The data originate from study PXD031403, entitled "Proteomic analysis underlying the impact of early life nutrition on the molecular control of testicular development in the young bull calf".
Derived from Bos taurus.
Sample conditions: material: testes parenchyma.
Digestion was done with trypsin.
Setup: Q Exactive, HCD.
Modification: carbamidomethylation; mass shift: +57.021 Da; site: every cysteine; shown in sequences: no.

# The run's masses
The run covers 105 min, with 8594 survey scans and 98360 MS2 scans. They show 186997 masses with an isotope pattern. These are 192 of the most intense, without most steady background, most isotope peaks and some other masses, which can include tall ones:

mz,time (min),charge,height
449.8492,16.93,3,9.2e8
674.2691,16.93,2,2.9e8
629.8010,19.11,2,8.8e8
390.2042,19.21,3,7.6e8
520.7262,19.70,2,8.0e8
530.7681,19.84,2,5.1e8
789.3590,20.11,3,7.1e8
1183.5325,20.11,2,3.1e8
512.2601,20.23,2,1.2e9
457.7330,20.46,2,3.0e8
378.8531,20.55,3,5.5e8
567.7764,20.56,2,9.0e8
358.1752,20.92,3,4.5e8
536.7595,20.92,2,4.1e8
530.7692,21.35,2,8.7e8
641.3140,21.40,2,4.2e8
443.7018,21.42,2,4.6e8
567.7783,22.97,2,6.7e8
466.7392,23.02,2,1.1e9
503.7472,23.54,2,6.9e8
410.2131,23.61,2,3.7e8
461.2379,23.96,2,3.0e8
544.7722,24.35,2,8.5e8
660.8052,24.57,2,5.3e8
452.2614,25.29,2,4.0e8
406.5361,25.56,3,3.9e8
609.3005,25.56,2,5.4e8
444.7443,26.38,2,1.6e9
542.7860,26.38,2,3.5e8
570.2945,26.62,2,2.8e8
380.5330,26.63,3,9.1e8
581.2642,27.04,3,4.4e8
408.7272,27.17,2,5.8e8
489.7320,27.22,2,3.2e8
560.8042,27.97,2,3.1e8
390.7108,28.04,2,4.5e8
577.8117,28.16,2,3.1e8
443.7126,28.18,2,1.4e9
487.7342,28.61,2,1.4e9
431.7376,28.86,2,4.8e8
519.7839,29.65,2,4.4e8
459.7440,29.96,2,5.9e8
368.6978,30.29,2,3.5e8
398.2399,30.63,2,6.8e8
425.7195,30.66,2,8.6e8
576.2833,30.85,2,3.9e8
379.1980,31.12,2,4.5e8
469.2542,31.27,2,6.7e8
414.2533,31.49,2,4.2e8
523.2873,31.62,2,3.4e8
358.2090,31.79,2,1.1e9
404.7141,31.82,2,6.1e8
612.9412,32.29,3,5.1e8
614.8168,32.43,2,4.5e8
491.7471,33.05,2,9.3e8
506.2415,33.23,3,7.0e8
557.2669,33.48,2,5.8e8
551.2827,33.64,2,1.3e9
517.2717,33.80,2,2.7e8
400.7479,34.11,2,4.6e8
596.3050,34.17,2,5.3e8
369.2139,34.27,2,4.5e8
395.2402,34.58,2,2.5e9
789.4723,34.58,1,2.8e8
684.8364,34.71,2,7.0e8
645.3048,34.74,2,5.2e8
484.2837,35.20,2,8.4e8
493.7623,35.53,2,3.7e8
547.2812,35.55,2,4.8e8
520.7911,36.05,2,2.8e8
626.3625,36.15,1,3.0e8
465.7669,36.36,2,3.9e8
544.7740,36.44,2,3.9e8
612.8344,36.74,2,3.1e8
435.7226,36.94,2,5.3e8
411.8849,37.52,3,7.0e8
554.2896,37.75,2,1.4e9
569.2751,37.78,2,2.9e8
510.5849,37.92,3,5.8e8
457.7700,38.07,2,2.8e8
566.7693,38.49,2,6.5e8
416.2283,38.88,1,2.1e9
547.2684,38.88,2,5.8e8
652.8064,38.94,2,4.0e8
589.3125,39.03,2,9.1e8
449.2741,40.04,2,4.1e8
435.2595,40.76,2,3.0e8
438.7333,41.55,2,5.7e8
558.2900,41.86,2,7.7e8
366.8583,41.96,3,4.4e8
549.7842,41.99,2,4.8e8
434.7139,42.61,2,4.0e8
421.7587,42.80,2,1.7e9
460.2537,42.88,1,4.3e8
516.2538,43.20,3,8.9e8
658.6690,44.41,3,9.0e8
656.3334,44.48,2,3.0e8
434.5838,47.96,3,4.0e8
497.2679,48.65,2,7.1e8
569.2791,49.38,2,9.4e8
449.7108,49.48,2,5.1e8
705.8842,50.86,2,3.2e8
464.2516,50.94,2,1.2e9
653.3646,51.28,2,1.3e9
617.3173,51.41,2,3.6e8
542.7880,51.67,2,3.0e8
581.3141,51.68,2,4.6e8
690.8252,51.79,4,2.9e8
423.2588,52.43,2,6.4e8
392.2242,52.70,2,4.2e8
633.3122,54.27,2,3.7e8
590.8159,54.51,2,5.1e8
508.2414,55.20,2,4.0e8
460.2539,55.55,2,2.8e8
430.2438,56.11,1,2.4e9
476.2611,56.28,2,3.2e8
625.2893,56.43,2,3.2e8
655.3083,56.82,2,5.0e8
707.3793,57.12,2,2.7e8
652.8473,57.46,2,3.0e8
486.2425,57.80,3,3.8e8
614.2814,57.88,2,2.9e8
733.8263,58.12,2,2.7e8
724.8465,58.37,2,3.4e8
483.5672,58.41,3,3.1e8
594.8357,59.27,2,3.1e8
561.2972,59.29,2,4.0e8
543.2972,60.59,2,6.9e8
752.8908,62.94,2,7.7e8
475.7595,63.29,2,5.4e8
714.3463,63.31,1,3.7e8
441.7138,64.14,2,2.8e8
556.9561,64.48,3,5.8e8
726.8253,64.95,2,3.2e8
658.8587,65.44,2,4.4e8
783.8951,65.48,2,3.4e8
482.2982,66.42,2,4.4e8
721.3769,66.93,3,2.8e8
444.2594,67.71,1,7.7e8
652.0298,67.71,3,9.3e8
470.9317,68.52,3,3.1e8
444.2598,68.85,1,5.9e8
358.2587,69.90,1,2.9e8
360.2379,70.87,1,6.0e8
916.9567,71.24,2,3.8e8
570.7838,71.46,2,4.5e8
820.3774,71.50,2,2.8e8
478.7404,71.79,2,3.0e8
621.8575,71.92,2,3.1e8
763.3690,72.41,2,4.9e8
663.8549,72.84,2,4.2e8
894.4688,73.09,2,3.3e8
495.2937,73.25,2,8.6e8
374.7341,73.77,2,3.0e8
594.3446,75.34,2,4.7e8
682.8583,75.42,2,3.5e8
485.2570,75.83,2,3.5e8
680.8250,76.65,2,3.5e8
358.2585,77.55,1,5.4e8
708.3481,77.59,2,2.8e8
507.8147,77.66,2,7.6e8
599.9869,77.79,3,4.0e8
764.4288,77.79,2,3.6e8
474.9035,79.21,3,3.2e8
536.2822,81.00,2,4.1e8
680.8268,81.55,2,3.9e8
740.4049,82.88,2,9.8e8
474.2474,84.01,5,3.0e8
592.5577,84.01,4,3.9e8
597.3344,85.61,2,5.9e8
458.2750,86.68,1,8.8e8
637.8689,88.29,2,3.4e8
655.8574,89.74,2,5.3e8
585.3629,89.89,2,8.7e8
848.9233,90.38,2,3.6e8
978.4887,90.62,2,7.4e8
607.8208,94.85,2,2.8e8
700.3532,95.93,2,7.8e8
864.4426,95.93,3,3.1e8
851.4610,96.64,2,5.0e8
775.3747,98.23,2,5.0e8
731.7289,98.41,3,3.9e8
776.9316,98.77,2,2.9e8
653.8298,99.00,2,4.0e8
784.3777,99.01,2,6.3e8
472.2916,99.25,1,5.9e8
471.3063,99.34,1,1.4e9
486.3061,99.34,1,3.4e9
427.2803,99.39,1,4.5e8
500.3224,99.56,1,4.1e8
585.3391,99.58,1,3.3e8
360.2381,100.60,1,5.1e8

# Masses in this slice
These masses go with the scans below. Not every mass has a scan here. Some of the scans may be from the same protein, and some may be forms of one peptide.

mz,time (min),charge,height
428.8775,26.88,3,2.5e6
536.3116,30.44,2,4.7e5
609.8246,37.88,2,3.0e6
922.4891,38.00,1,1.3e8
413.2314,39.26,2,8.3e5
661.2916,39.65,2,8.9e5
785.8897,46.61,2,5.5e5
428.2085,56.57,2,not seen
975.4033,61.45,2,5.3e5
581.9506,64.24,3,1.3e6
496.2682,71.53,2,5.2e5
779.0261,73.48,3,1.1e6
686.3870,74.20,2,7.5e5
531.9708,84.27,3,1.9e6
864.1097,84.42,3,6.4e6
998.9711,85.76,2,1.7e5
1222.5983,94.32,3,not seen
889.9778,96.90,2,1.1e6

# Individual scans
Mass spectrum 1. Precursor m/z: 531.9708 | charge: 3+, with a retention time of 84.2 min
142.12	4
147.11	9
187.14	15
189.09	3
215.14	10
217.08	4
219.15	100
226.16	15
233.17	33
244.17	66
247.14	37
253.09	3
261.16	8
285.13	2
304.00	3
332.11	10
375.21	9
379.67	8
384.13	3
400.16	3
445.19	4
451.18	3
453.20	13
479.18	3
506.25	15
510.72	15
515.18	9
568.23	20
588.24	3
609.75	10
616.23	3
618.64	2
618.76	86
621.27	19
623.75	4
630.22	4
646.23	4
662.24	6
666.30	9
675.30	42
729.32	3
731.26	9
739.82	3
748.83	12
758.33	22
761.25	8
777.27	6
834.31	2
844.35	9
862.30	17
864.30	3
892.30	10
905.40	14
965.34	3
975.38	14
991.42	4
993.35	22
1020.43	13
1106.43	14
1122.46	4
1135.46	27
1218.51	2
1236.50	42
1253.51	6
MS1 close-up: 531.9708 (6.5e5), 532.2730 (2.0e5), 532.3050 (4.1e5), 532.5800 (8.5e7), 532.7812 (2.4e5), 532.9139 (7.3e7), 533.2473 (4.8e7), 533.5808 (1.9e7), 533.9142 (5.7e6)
Matched peaks: nothing assigned
Rank 1: unidentified
Several fragments fit a peptide of similar m/z: VFITDDFHDMMPK (3+), giving y1 147.11, y2 244.17, b2 247.14, y3 375.21, y4 506.25, y5 621.27, y6 758.33, y7 905.40, y8 1020.43, y9 1135.46, y10 1236.50

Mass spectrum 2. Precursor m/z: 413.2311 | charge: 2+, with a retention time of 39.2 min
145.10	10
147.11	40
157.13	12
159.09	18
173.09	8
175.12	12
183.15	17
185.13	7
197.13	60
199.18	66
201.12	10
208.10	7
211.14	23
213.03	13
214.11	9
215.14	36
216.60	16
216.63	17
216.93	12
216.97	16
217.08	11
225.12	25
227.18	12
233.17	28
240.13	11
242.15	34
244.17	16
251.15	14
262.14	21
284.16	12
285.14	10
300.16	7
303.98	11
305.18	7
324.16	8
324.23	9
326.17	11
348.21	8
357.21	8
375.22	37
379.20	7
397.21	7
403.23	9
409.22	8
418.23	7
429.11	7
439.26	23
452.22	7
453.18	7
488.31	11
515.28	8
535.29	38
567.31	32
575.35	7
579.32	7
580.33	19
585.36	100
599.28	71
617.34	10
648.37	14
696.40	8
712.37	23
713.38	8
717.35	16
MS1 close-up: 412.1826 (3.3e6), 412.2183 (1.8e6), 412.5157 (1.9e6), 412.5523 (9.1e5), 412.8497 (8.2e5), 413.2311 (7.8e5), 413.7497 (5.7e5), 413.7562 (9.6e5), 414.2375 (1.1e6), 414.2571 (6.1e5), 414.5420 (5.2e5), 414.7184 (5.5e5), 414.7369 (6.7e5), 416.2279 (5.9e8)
Matched peaks:
147.11,y1
305.18,y3
452.22,y4
599.28,y5
712.37,y6
227.18,b2
535.29,y5-CH4SO
648.37,y6-CH4SO
199.18,a2
Rank 1: IIFM[Oxidation]ASK, probability 99%
Source protein: FACT complex subunit (SUPT16H, A0AAA9T403)

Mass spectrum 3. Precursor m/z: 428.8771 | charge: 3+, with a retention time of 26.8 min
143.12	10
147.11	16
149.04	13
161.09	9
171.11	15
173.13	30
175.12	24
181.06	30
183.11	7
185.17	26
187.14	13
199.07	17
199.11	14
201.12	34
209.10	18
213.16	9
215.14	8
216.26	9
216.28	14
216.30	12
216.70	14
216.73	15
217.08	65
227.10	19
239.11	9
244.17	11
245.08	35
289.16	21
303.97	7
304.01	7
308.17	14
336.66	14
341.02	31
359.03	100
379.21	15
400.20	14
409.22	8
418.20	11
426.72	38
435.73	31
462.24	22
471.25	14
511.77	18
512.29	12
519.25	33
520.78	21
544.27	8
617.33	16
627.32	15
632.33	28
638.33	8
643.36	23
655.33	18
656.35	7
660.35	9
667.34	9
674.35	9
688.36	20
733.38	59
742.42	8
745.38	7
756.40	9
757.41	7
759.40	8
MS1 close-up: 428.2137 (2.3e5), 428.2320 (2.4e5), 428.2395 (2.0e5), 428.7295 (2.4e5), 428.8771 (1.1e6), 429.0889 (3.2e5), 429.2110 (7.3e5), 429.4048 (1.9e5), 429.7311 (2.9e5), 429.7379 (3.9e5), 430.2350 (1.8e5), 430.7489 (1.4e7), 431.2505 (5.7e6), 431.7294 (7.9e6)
Matched peaks:
175.12,y1
289.16,y2
418.20,y3
519.25,y4
632.33,y5
733.38,y6
435.73,y7²⁺
471.25,y8²⁺
520.78,y9²⁺
245.08,b2
400.20,y3-H2O
426.72,y7-H2O²⁺
462.24,y8-H2O²⁺
511.77,y9-H2O²⁺
217.08,a2
308.17,int(VAH)
409.22,int(VAHT)
Rank 1: DEVAHTLTENR, probability 99%
Source protein: RAC-alpha serine/threonine-protein kinase (AKT1, Q01314)

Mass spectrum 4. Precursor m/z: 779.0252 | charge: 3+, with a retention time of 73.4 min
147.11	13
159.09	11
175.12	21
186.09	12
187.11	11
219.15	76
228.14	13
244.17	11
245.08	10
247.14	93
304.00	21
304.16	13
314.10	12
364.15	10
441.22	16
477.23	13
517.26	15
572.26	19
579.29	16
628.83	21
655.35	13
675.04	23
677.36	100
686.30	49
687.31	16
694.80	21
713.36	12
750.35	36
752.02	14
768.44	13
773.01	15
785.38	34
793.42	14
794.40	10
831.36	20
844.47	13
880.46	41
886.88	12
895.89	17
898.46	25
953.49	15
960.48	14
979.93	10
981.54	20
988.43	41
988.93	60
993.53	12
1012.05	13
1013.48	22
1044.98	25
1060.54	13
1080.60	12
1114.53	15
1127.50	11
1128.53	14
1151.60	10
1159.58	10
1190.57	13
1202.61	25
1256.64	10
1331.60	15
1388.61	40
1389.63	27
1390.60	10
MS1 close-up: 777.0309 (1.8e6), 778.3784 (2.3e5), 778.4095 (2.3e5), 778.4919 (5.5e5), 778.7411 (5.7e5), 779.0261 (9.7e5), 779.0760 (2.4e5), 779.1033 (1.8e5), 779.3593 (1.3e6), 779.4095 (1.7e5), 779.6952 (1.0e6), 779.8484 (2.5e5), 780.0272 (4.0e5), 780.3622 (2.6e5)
Matched peaks:
175.12,y1
304.16,y2
441.22,y3
572.26,y4
686.30,y5
785.38,y6
898.46,y7
1013.48,y8
1114.53,y9
1331.60,y11
1388.61,y12
694.80,y12²⁺
831.36,y14²⁺
895.89,y15²⁺
988.43,y17²⁺
1044.98,y18²⁺
247.14,b2
880.46,y7-H2O
886.88,y15-H2O²⁺
979.93,y17-NH3²⁺
219.15,a2
773.01,prec-H2O³⁺
186.09,int(GQ)
228.14,int(IGG)
988.93,y17²⁺+i
Rank 1: VFIGQECIGGCTDLVNMHER, probability 99%
Source protein: Glutaredoxin-1 (GLRX, P10575)

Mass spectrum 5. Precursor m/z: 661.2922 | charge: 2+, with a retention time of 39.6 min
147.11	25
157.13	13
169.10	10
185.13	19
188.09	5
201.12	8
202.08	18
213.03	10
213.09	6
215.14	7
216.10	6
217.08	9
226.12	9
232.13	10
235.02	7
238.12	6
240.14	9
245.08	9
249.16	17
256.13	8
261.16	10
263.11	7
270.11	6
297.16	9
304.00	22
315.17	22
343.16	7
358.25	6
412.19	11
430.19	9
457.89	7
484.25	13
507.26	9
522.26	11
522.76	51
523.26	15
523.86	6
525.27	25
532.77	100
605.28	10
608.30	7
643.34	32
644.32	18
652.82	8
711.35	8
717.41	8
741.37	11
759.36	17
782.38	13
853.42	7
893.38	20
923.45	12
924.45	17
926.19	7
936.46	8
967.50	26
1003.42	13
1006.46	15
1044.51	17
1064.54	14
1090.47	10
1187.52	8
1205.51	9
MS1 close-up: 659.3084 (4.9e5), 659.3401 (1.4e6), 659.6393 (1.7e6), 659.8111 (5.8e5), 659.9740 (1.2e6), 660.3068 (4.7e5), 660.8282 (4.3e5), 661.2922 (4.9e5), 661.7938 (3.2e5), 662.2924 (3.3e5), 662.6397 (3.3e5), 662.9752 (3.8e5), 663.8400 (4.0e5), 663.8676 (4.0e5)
Matched peaks:
232.13,y2
343.16,b4
430.19,b5
644.32,b7
759.36,b8
1003.42,b10
1090.47,b11
412.19,b5-H2O
525.27,b6-H2O
315.17,a4
Rank 1: SPSASITDEDSNV, probability 90%
Source protein: PPFIA binding protein 1 (PPFIBP1, A0A3Q1LXE1)

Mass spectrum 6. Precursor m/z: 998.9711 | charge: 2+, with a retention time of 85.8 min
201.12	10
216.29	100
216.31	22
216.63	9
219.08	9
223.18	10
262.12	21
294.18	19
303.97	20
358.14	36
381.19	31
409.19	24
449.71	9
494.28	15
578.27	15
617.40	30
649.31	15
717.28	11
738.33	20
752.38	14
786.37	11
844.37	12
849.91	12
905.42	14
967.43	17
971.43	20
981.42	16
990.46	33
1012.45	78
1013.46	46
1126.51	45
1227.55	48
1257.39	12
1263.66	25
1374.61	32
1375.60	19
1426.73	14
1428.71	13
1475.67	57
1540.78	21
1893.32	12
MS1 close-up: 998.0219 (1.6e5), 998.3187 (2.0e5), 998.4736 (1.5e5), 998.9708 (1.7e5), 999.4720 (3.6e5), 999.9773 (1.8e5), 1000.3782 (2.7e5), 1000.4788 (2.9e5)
Matched peaks:
578.27,y5
649.31,y6
786.37,y7
1126.51,y10
1227.55,y11
1374.61,y12
1475.67,y13
738.33,y13²⁺
262.12,b3
409.19,b4
752.38,b7-H2O
381.19,a4
990.46,prec-NH3²⁺
Rank 1: GFGFITFTNPEHASNAMR, probability 99%
Source protein: RNA binding motif protein 3 (RBM3, F6RBQ9)

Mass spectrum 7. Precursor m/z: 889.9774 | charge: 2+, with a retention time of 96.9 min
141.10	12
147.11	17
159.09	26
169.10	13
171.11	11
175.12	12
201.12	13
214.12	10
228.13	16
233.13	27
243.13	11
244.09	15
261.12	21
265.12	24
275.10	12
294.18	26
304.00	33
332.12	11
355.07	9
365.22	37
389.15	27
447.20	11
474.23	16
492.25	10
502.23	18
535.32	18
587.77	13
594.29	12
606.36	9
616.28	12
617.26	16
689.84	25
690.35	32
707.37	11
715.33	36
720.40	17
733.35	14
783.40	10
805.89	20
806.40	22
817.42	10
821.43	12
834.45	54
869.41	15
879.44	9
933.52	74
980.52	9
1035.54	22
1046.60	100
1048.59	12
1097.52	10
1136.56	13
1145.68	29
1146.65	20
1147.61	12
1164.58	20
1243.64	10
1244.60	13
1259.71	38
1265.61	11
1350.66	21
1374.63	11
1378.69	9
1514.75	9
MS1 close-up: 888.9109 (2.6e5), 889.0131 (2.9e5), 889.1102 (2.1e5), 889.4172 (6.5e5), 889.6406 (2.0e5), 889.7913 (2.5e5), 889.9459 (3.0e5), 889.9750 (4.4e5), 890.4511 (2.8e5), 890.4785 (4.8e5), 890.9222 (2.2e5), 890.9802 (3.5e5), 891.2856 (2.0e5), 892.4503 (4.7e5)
Matched peaks:
147.11,y1
294.18,y2
365.22,y3
535.32,y5
606.36,y6
720.40,y7
834.45,y8
933.52,y9
1046.60,y10
1145.68,y11
1259.71,y12
733.35,b7
817.42,y8-NH3
275.10,b2-H2O
332.12,b3-H2O
389.15,b4-H2O
502.23,b5-H2O
616.28,b6-H2O
617.26,b6-NH3
715.33,b7-H2O
265.12,a2
171.11,int(GL)
214.12,int(NV)
228.13,int(LN)
Rank 1: EYGGLNVLVNNAGIAFK, probability 99%
Source protein: Carbonyl reductase (NADPH) (CBR3, Q0VC97)

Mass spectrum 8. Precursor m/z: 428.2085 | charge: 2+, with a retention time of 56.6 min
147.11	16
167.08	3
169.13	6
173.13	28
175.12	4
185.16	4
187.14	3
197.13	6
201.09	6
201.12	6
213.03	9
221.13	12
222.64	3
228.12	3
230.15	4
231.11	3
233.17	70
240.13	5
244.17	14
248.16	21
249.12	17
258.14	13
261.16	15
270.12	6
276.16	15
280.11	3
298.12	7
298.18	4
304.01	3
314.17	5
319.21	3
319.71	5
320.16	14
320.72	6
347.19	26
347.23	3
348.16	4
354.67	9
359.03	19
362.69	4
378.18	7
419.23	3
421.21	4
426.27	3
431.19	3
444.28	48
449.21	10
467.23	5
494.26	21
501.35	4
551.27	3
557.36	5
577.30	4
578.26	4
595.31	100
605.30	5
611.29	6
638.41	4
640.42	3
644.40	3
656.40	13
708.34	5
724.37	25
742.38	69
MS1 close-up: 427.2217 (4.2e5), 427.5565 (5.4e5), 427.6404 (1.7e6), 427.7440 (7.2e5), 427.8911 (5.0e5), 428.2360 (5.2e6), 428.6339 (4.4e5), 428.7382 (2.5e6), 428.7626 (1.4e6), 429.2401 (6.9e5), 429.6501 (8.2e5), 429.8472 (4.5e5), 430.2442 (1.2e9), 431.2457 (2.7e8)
Matched peaks:
147.11,y1
611.29,y5
708.34,y6
354.67,y6²⁺
431.19,b4
578.26,b5
Rank 1: FPGEFMK, probability 90%
Source protein: FACT complex subunit (SUPT16H, A0AAA9T403)

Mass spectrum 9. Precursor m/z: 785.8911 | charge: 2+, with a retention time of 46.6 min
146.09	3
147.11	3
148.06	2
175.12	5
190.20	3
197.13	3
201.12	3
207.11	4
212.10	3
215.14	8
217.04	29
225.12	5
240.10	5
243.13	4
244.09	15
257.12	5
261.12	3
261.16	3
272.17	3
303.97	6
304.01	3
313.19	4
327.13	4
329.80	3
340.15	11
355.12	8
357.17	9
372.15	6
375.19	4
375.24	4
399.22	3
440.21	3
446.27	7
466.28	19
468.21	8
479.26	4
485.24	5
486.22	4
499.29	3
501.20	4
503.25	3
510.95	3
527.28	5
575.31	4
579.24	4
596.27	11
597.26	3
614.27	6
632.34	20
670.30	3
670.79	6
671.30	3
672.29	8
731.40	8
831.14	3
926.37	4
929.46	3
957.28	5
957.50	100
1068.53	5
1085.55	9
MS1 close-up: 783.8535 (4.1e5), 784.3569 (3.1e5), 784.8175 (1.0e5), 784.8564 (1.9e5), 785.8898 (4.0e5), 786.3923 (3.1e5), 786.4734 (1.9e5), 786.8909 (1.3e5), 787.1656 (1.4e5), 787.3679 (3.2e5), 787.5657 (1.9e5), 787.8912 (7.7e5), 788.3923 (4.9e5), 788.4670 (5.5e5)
Matched peaks:
175.12,y1
375.24,y3
446.27,y4
575.31,y5
632.34,y6
731.40,y7
957.50,y9
479.26,y9²⁺
1085.55,y10
243.13,b2
486.22,b4
614.27,b5
1068.53,y10-NH3
225.12,b2-H2O
340.15,b3-H2O
468.21,b4-H2O
596.27,b5-H2O
597.26,b5-NH3
215.14,a2
201.12,int(SL)
244.09,int(DQ)
257.12,int(QQ)
357.17,int(LDQ)
372.15,int(DQQ)
485.24,int(LDQQ)
Rank 1: ELDQQPEVGEASLR, probability 99%
Source protein: phosphatidylinositol-3,5-bisphosphate 3-phosphatase (MTMR3, A0A3Q1MNY6)

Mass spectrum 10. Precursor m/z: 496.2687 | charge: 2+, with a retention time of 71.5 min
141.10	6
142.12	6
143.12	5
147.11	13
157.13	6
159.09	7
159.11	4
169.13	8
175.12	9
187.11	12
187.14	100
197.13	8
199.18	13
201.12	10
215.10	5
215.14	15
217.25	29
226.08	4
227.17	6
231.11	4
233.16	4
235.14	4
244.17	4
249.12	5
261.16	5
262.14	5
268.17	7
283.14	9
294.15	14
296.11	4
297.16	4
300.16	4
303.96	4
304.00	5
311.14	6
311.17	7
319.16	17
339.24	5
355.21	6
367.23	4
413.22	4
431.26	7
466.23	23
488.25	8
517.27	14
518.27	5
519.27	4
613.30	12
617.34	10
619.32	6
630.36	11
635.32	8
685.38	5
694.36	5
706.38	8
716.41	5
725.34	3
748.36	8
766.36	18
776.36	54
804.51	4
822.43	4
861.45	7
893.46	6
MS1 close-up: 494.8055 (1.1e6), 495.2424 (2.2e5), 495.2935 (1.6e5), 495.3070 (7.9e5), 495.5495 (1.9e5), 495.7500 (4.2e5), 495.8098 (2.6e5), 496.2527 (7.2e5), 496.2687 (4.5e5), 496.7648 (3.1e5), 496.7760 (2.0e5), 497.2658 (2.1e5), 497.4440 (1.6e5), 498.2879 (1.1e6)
Matched peaks: nothing assigned
Rank 1: not identified

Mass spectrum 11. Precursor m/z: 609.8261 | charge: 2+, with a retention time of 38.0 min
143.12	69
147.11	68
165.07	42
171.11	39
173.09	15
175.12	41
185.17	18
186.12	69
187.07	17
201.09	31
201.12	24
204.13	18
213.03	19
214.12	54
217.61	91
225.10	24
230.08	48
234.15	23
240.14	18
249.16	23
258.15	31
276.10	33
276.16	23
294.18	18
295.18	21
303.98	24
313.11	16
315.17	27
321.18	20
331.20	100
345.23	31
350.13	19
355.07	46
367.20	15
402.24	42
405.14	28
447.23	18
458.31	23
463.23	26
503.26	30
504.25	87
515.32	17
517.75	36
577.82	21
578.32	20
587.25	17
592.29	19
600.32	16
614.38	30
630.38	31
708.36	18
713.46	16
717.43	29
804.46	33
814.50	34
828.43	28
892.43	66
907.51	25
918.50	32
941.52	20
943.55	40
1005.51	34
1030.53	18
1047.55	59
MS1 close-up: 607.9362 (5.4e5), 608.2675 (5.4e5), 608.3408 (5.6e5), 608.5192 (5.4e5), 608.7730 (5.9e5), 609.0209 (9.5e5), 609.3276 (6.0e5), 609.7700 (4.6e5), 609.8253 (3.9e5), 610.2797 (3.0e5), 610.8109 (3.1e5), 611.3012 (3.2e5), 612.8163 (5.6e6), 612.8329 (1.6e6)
Matched peaks:
147.11,y1
234.15,y2
331.20,y3
402.24,y4
515.32,y5
614.38,y6
713.46,y7
814.50,y8
943.55,y9
276.10,b2
405.14,b3
249.16,y5-H2O²⁺
587.25,b5-H2O
577.82,prec-CH4SO²⁺
Rank 1: M[Oxidation]QETVVLAPSK, probability 99%
Source protein: PPFIA binding protein 1 (PPFIBP1, A0A3Q1LXE1)

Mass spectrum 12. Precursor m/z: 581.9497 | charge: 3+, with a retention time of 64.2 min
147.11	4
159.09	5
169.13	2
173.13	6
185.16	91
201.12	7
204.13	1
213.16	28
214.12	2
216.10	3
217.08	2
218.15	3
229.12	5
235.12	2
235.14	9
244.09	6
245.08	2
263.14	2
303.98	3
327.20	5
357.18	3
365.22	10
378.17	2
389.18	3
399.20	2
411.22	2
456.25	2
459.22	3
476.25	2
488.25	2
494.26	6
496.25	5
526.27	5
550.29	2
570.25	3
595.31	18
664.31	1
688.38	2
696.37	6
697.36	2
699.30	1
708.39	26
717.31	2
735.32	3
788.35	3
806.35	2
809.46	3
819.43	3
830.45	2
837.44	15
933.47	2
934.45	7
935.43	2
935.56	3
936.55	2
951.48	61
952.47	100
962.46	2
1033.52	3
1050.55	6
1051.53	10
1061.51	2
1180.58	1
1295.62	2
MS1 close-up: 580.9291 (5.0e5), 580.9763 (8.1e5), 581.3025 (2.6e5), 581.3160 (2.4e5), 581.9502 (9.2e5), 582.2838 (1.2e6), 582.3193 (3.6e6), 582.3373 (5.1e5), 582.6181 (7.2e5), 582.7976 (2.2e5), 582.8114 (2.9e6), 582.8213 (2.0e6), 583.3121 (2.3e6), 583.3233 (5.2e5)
Matched peaks:
147.11,y1
399.20,y3
496.25,y4
696.37,y6
809.46,y7
1295.62,y12
263.14,b2
235.14,a2
159.09,immonium W
Rank 1: VYWDN[Deamidated]GAQIISPHDK, probability 55% or VYWDNGAQ[Deamidated]IISPHDK, probability 30%
The doubt is over which residue is modified.
Source protein: PGM2 protein (PGM2, A6QQ11)

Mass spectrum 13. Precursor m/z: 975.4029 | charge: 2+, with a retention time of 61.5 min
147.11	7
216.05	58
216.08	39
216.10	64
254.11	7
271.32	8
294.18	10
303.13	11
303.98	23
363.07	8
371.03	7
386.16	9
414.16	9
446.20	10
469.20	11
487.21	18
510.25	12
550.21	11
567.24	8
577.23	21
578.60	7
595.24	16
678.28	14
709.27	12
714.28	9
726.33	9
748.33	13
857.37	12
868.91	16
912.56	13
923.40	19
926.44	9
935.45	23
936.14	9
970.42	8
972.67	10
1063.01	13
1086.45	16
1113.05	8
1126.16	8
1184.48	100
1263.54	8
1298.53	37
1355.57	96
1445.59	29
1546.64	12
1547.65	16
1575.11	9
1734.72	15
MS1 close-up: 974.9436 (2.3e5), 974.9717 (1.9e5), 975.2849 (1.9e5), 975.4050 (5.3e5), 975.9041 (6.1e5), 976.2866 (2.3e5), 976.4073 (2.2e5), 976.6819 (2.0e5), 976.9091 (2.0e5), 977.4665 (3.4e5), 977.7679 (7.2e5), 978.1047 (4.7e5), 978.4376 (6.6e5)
Matched peaks:
147.11,y1
294.18,y2
510.25,y4
726.33,y6
857.37,y7
1184.48,y10
1298.53,y11
1445.59,y12
1546.64,y13
1734.72,y15
216.10,b2
303.13,b3
386.16,b4-H2O
487.21,b5-H2O
748.33,b7-H2O
1547.65,y13+i
Rank 1: SQSTTFNPDDMSESEFK, probability 99%
Source protein: PPFIA binding protein 1 (PPFIBP1, A0A3Q1LXE1)

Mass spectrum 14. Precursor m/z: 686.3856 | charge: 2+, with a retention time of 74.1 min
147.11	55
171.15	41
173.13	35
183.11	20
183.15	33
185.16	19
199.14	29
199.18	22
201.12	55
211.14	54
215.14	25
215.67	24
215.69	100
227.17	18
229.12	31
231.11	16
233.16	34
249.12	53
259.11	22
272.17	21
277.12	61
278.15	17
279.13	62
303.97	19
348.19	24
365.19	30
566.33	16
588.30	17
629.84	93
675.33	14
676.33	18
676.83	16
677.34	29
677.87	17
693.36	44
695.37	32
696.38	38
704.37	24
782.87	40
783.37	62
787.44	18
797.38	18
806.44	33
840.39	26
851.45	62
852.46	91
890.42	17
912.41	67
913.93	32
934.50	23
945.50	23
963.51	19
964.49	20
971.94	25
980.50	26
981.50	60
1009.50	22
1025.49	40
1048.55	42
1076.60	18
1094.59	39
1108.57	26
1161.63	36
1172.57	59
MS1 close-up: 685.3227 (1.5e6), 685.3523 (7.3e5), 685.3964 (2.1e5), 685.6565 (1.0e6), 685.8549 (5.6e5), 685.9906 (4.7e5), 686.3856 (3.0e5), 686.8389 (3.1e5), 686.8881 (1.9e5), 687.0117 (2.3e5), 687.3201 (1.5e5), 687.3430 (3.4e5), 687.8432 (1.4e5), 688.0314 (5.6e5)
Matched peaks:
147.11,y1
278.15,y2
365.19,y3
693.36,y6
806.44,y7
934.50,y8
1048.55,y9
1161.63,y10
629.84,y11²⁺
211.14,b2
566.33,b5
676.33,y6-NH3
1076.60,b10-H2O
183.15,a2
677.87,prec-NH3²⁺
Rank 1: LPLNQISQISMK, probability 99%
Source protein: Ribosome-recycling factor, mitochondrial (MRRF, Q0VCQ4)

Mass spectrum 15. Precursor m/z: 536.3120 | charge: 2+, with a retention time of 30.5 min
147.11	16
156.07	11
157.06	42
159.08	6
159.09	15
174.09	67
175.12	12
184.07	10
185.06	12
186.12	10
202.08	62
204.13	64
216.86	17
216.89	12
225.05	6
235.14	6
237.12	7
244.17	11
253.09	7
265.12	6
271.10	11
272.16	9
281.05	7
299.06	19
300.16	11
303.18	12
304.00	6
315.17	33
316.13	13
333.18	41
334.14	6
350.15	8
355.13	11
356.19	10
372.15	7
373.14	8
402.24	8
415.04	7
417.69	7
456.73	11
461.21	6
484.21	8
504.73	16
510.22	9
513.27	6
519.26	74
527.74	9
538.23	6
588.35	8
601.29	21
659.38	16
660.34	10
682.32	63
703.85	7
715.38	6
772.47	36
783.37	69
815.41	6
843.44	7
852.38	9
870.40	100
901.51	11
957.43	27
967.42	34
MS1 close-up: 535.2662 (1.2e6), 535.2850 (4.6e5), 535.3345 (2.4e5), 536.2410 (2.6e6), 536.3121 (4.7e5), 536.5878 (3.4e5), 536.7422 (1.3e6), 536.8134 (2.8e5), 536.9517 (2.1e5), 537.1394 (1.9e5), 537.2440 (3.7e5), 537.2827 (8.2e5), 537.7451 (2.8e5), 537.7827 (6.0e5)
Matched peaks: nothing assigned
Rank 1: unassigned
Several fragments fit a peptide of similar m/z: NSSTYWEGK (2+), giving y1 147.11, b2 202.08, y2 204.13, y3 333.18, y4 519.26, y5 682.32, y6 783.37, y7 870.40, y8 957.43

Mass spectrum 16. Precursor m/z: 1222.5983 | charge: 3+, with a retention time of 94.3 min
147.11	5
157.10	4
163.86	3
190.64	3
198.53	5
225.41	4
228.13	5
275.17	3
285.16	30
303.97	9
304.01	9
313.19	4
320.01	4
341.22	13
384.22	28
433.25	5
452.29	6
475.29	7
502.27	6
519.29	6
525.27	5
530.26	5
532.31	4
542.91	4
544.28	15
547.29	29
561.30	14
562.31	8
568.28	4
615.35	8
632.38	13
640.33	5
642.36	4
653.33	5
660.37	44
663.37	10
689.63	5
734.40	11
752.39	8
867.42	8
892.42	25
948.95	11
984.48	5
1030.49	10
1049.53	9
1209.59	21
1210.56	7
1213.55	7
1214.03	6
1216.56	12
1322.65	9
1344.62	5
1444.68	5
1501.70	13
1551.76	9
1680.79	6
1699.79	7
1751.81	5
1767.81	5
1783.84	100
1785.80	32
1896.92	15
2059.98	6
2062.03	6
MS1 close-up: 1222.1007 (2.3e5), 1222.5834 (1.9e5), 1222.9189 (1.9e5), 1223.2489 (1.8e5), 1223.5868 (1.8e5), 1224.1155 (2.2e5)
Matched peaks:
147.11,y1
275.17,y2
475.29,y4
562.31,y5
663.37,y6
734.40,y7
1049.53,y10
525.27,y10²⁺
1209.59,y11
1322.65,y12
1551.76,y14
1680.79,y15
1751.81,y16
1699.79,b15
653.33,y12-NH3²⁺
867.42,y16-H2O²⁺
2062.03,y20-H2O
1767.81,y33-H2O²⁺
1896.92,b18-H2O
948.95,b18-H2O²⁺
984.48,b19-H2O²⁺
1216.56,prec-H2O³⁺
313.19,int(PSK)
640.33,int(PSKPET)
Rank 1: LPSKPETPFEESDEIGSAAETQLCDSLATSSLQK, probability 90%
Source protein: PPFIA binding protein 1 (PPFIBP1, A0A3Q1LXE1)

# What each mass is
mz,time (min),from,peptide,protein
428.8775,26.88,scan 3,DEVAHTLTENR,AKT1
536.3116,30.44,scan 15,unlabelled,-
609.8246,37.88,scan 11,M[Oxidation]QETVVLAPSK,PPFIBP1
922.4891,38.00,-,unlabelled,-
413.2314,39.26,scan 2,IIFM[Oxidation]ASK,SUPT16H
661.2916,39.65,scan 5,SPSASITDEDSNV,PPFIBP1
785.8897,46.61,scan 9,ELDQQPEVGEASLR,MTMR3
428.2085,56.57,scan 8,FPGEFMK,SUPT16H
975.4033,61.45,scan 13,SQSTTFNPDDMSESEFK,PPFIBP1
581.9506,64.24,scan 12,VYWDN[Deamidated]GAQIISPHDK (site uncertain),PGM2
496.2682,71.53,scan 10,unlabelled,-
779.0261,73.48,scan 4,VFIGQECIGGCTDLVNMHER,GLRX
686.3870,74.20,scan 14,LPLNQISQISMK,MRRF
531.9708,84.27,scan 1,unlabelled,-
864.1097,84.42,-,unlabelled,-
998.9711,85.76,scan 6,GFGFITFTNPEHASNAMR,RBM3
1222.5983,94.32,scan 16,LPSKPETPFEESDEIGSAAETQLCDSLATSSLQK,PPFIBP1
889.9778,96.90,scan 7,EYGGLNVLVNNAGIAFK,CBR3

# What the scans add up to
- Scans 2 and 8: 2 peptides of FACT complex subunit (SUPT16H, A0AAA9T403). These scans cover residues 303-309 and 372-378 of its 1277 residues.
- Scans 5, 11, 13 and 16: 4 peptides of PPFIA binding protein 1 (PPFIBP1, A0A3Q1LXE1). These scans cover residues 319-329, 410-443, 590-606 and 990-1002 of its 1002 residues.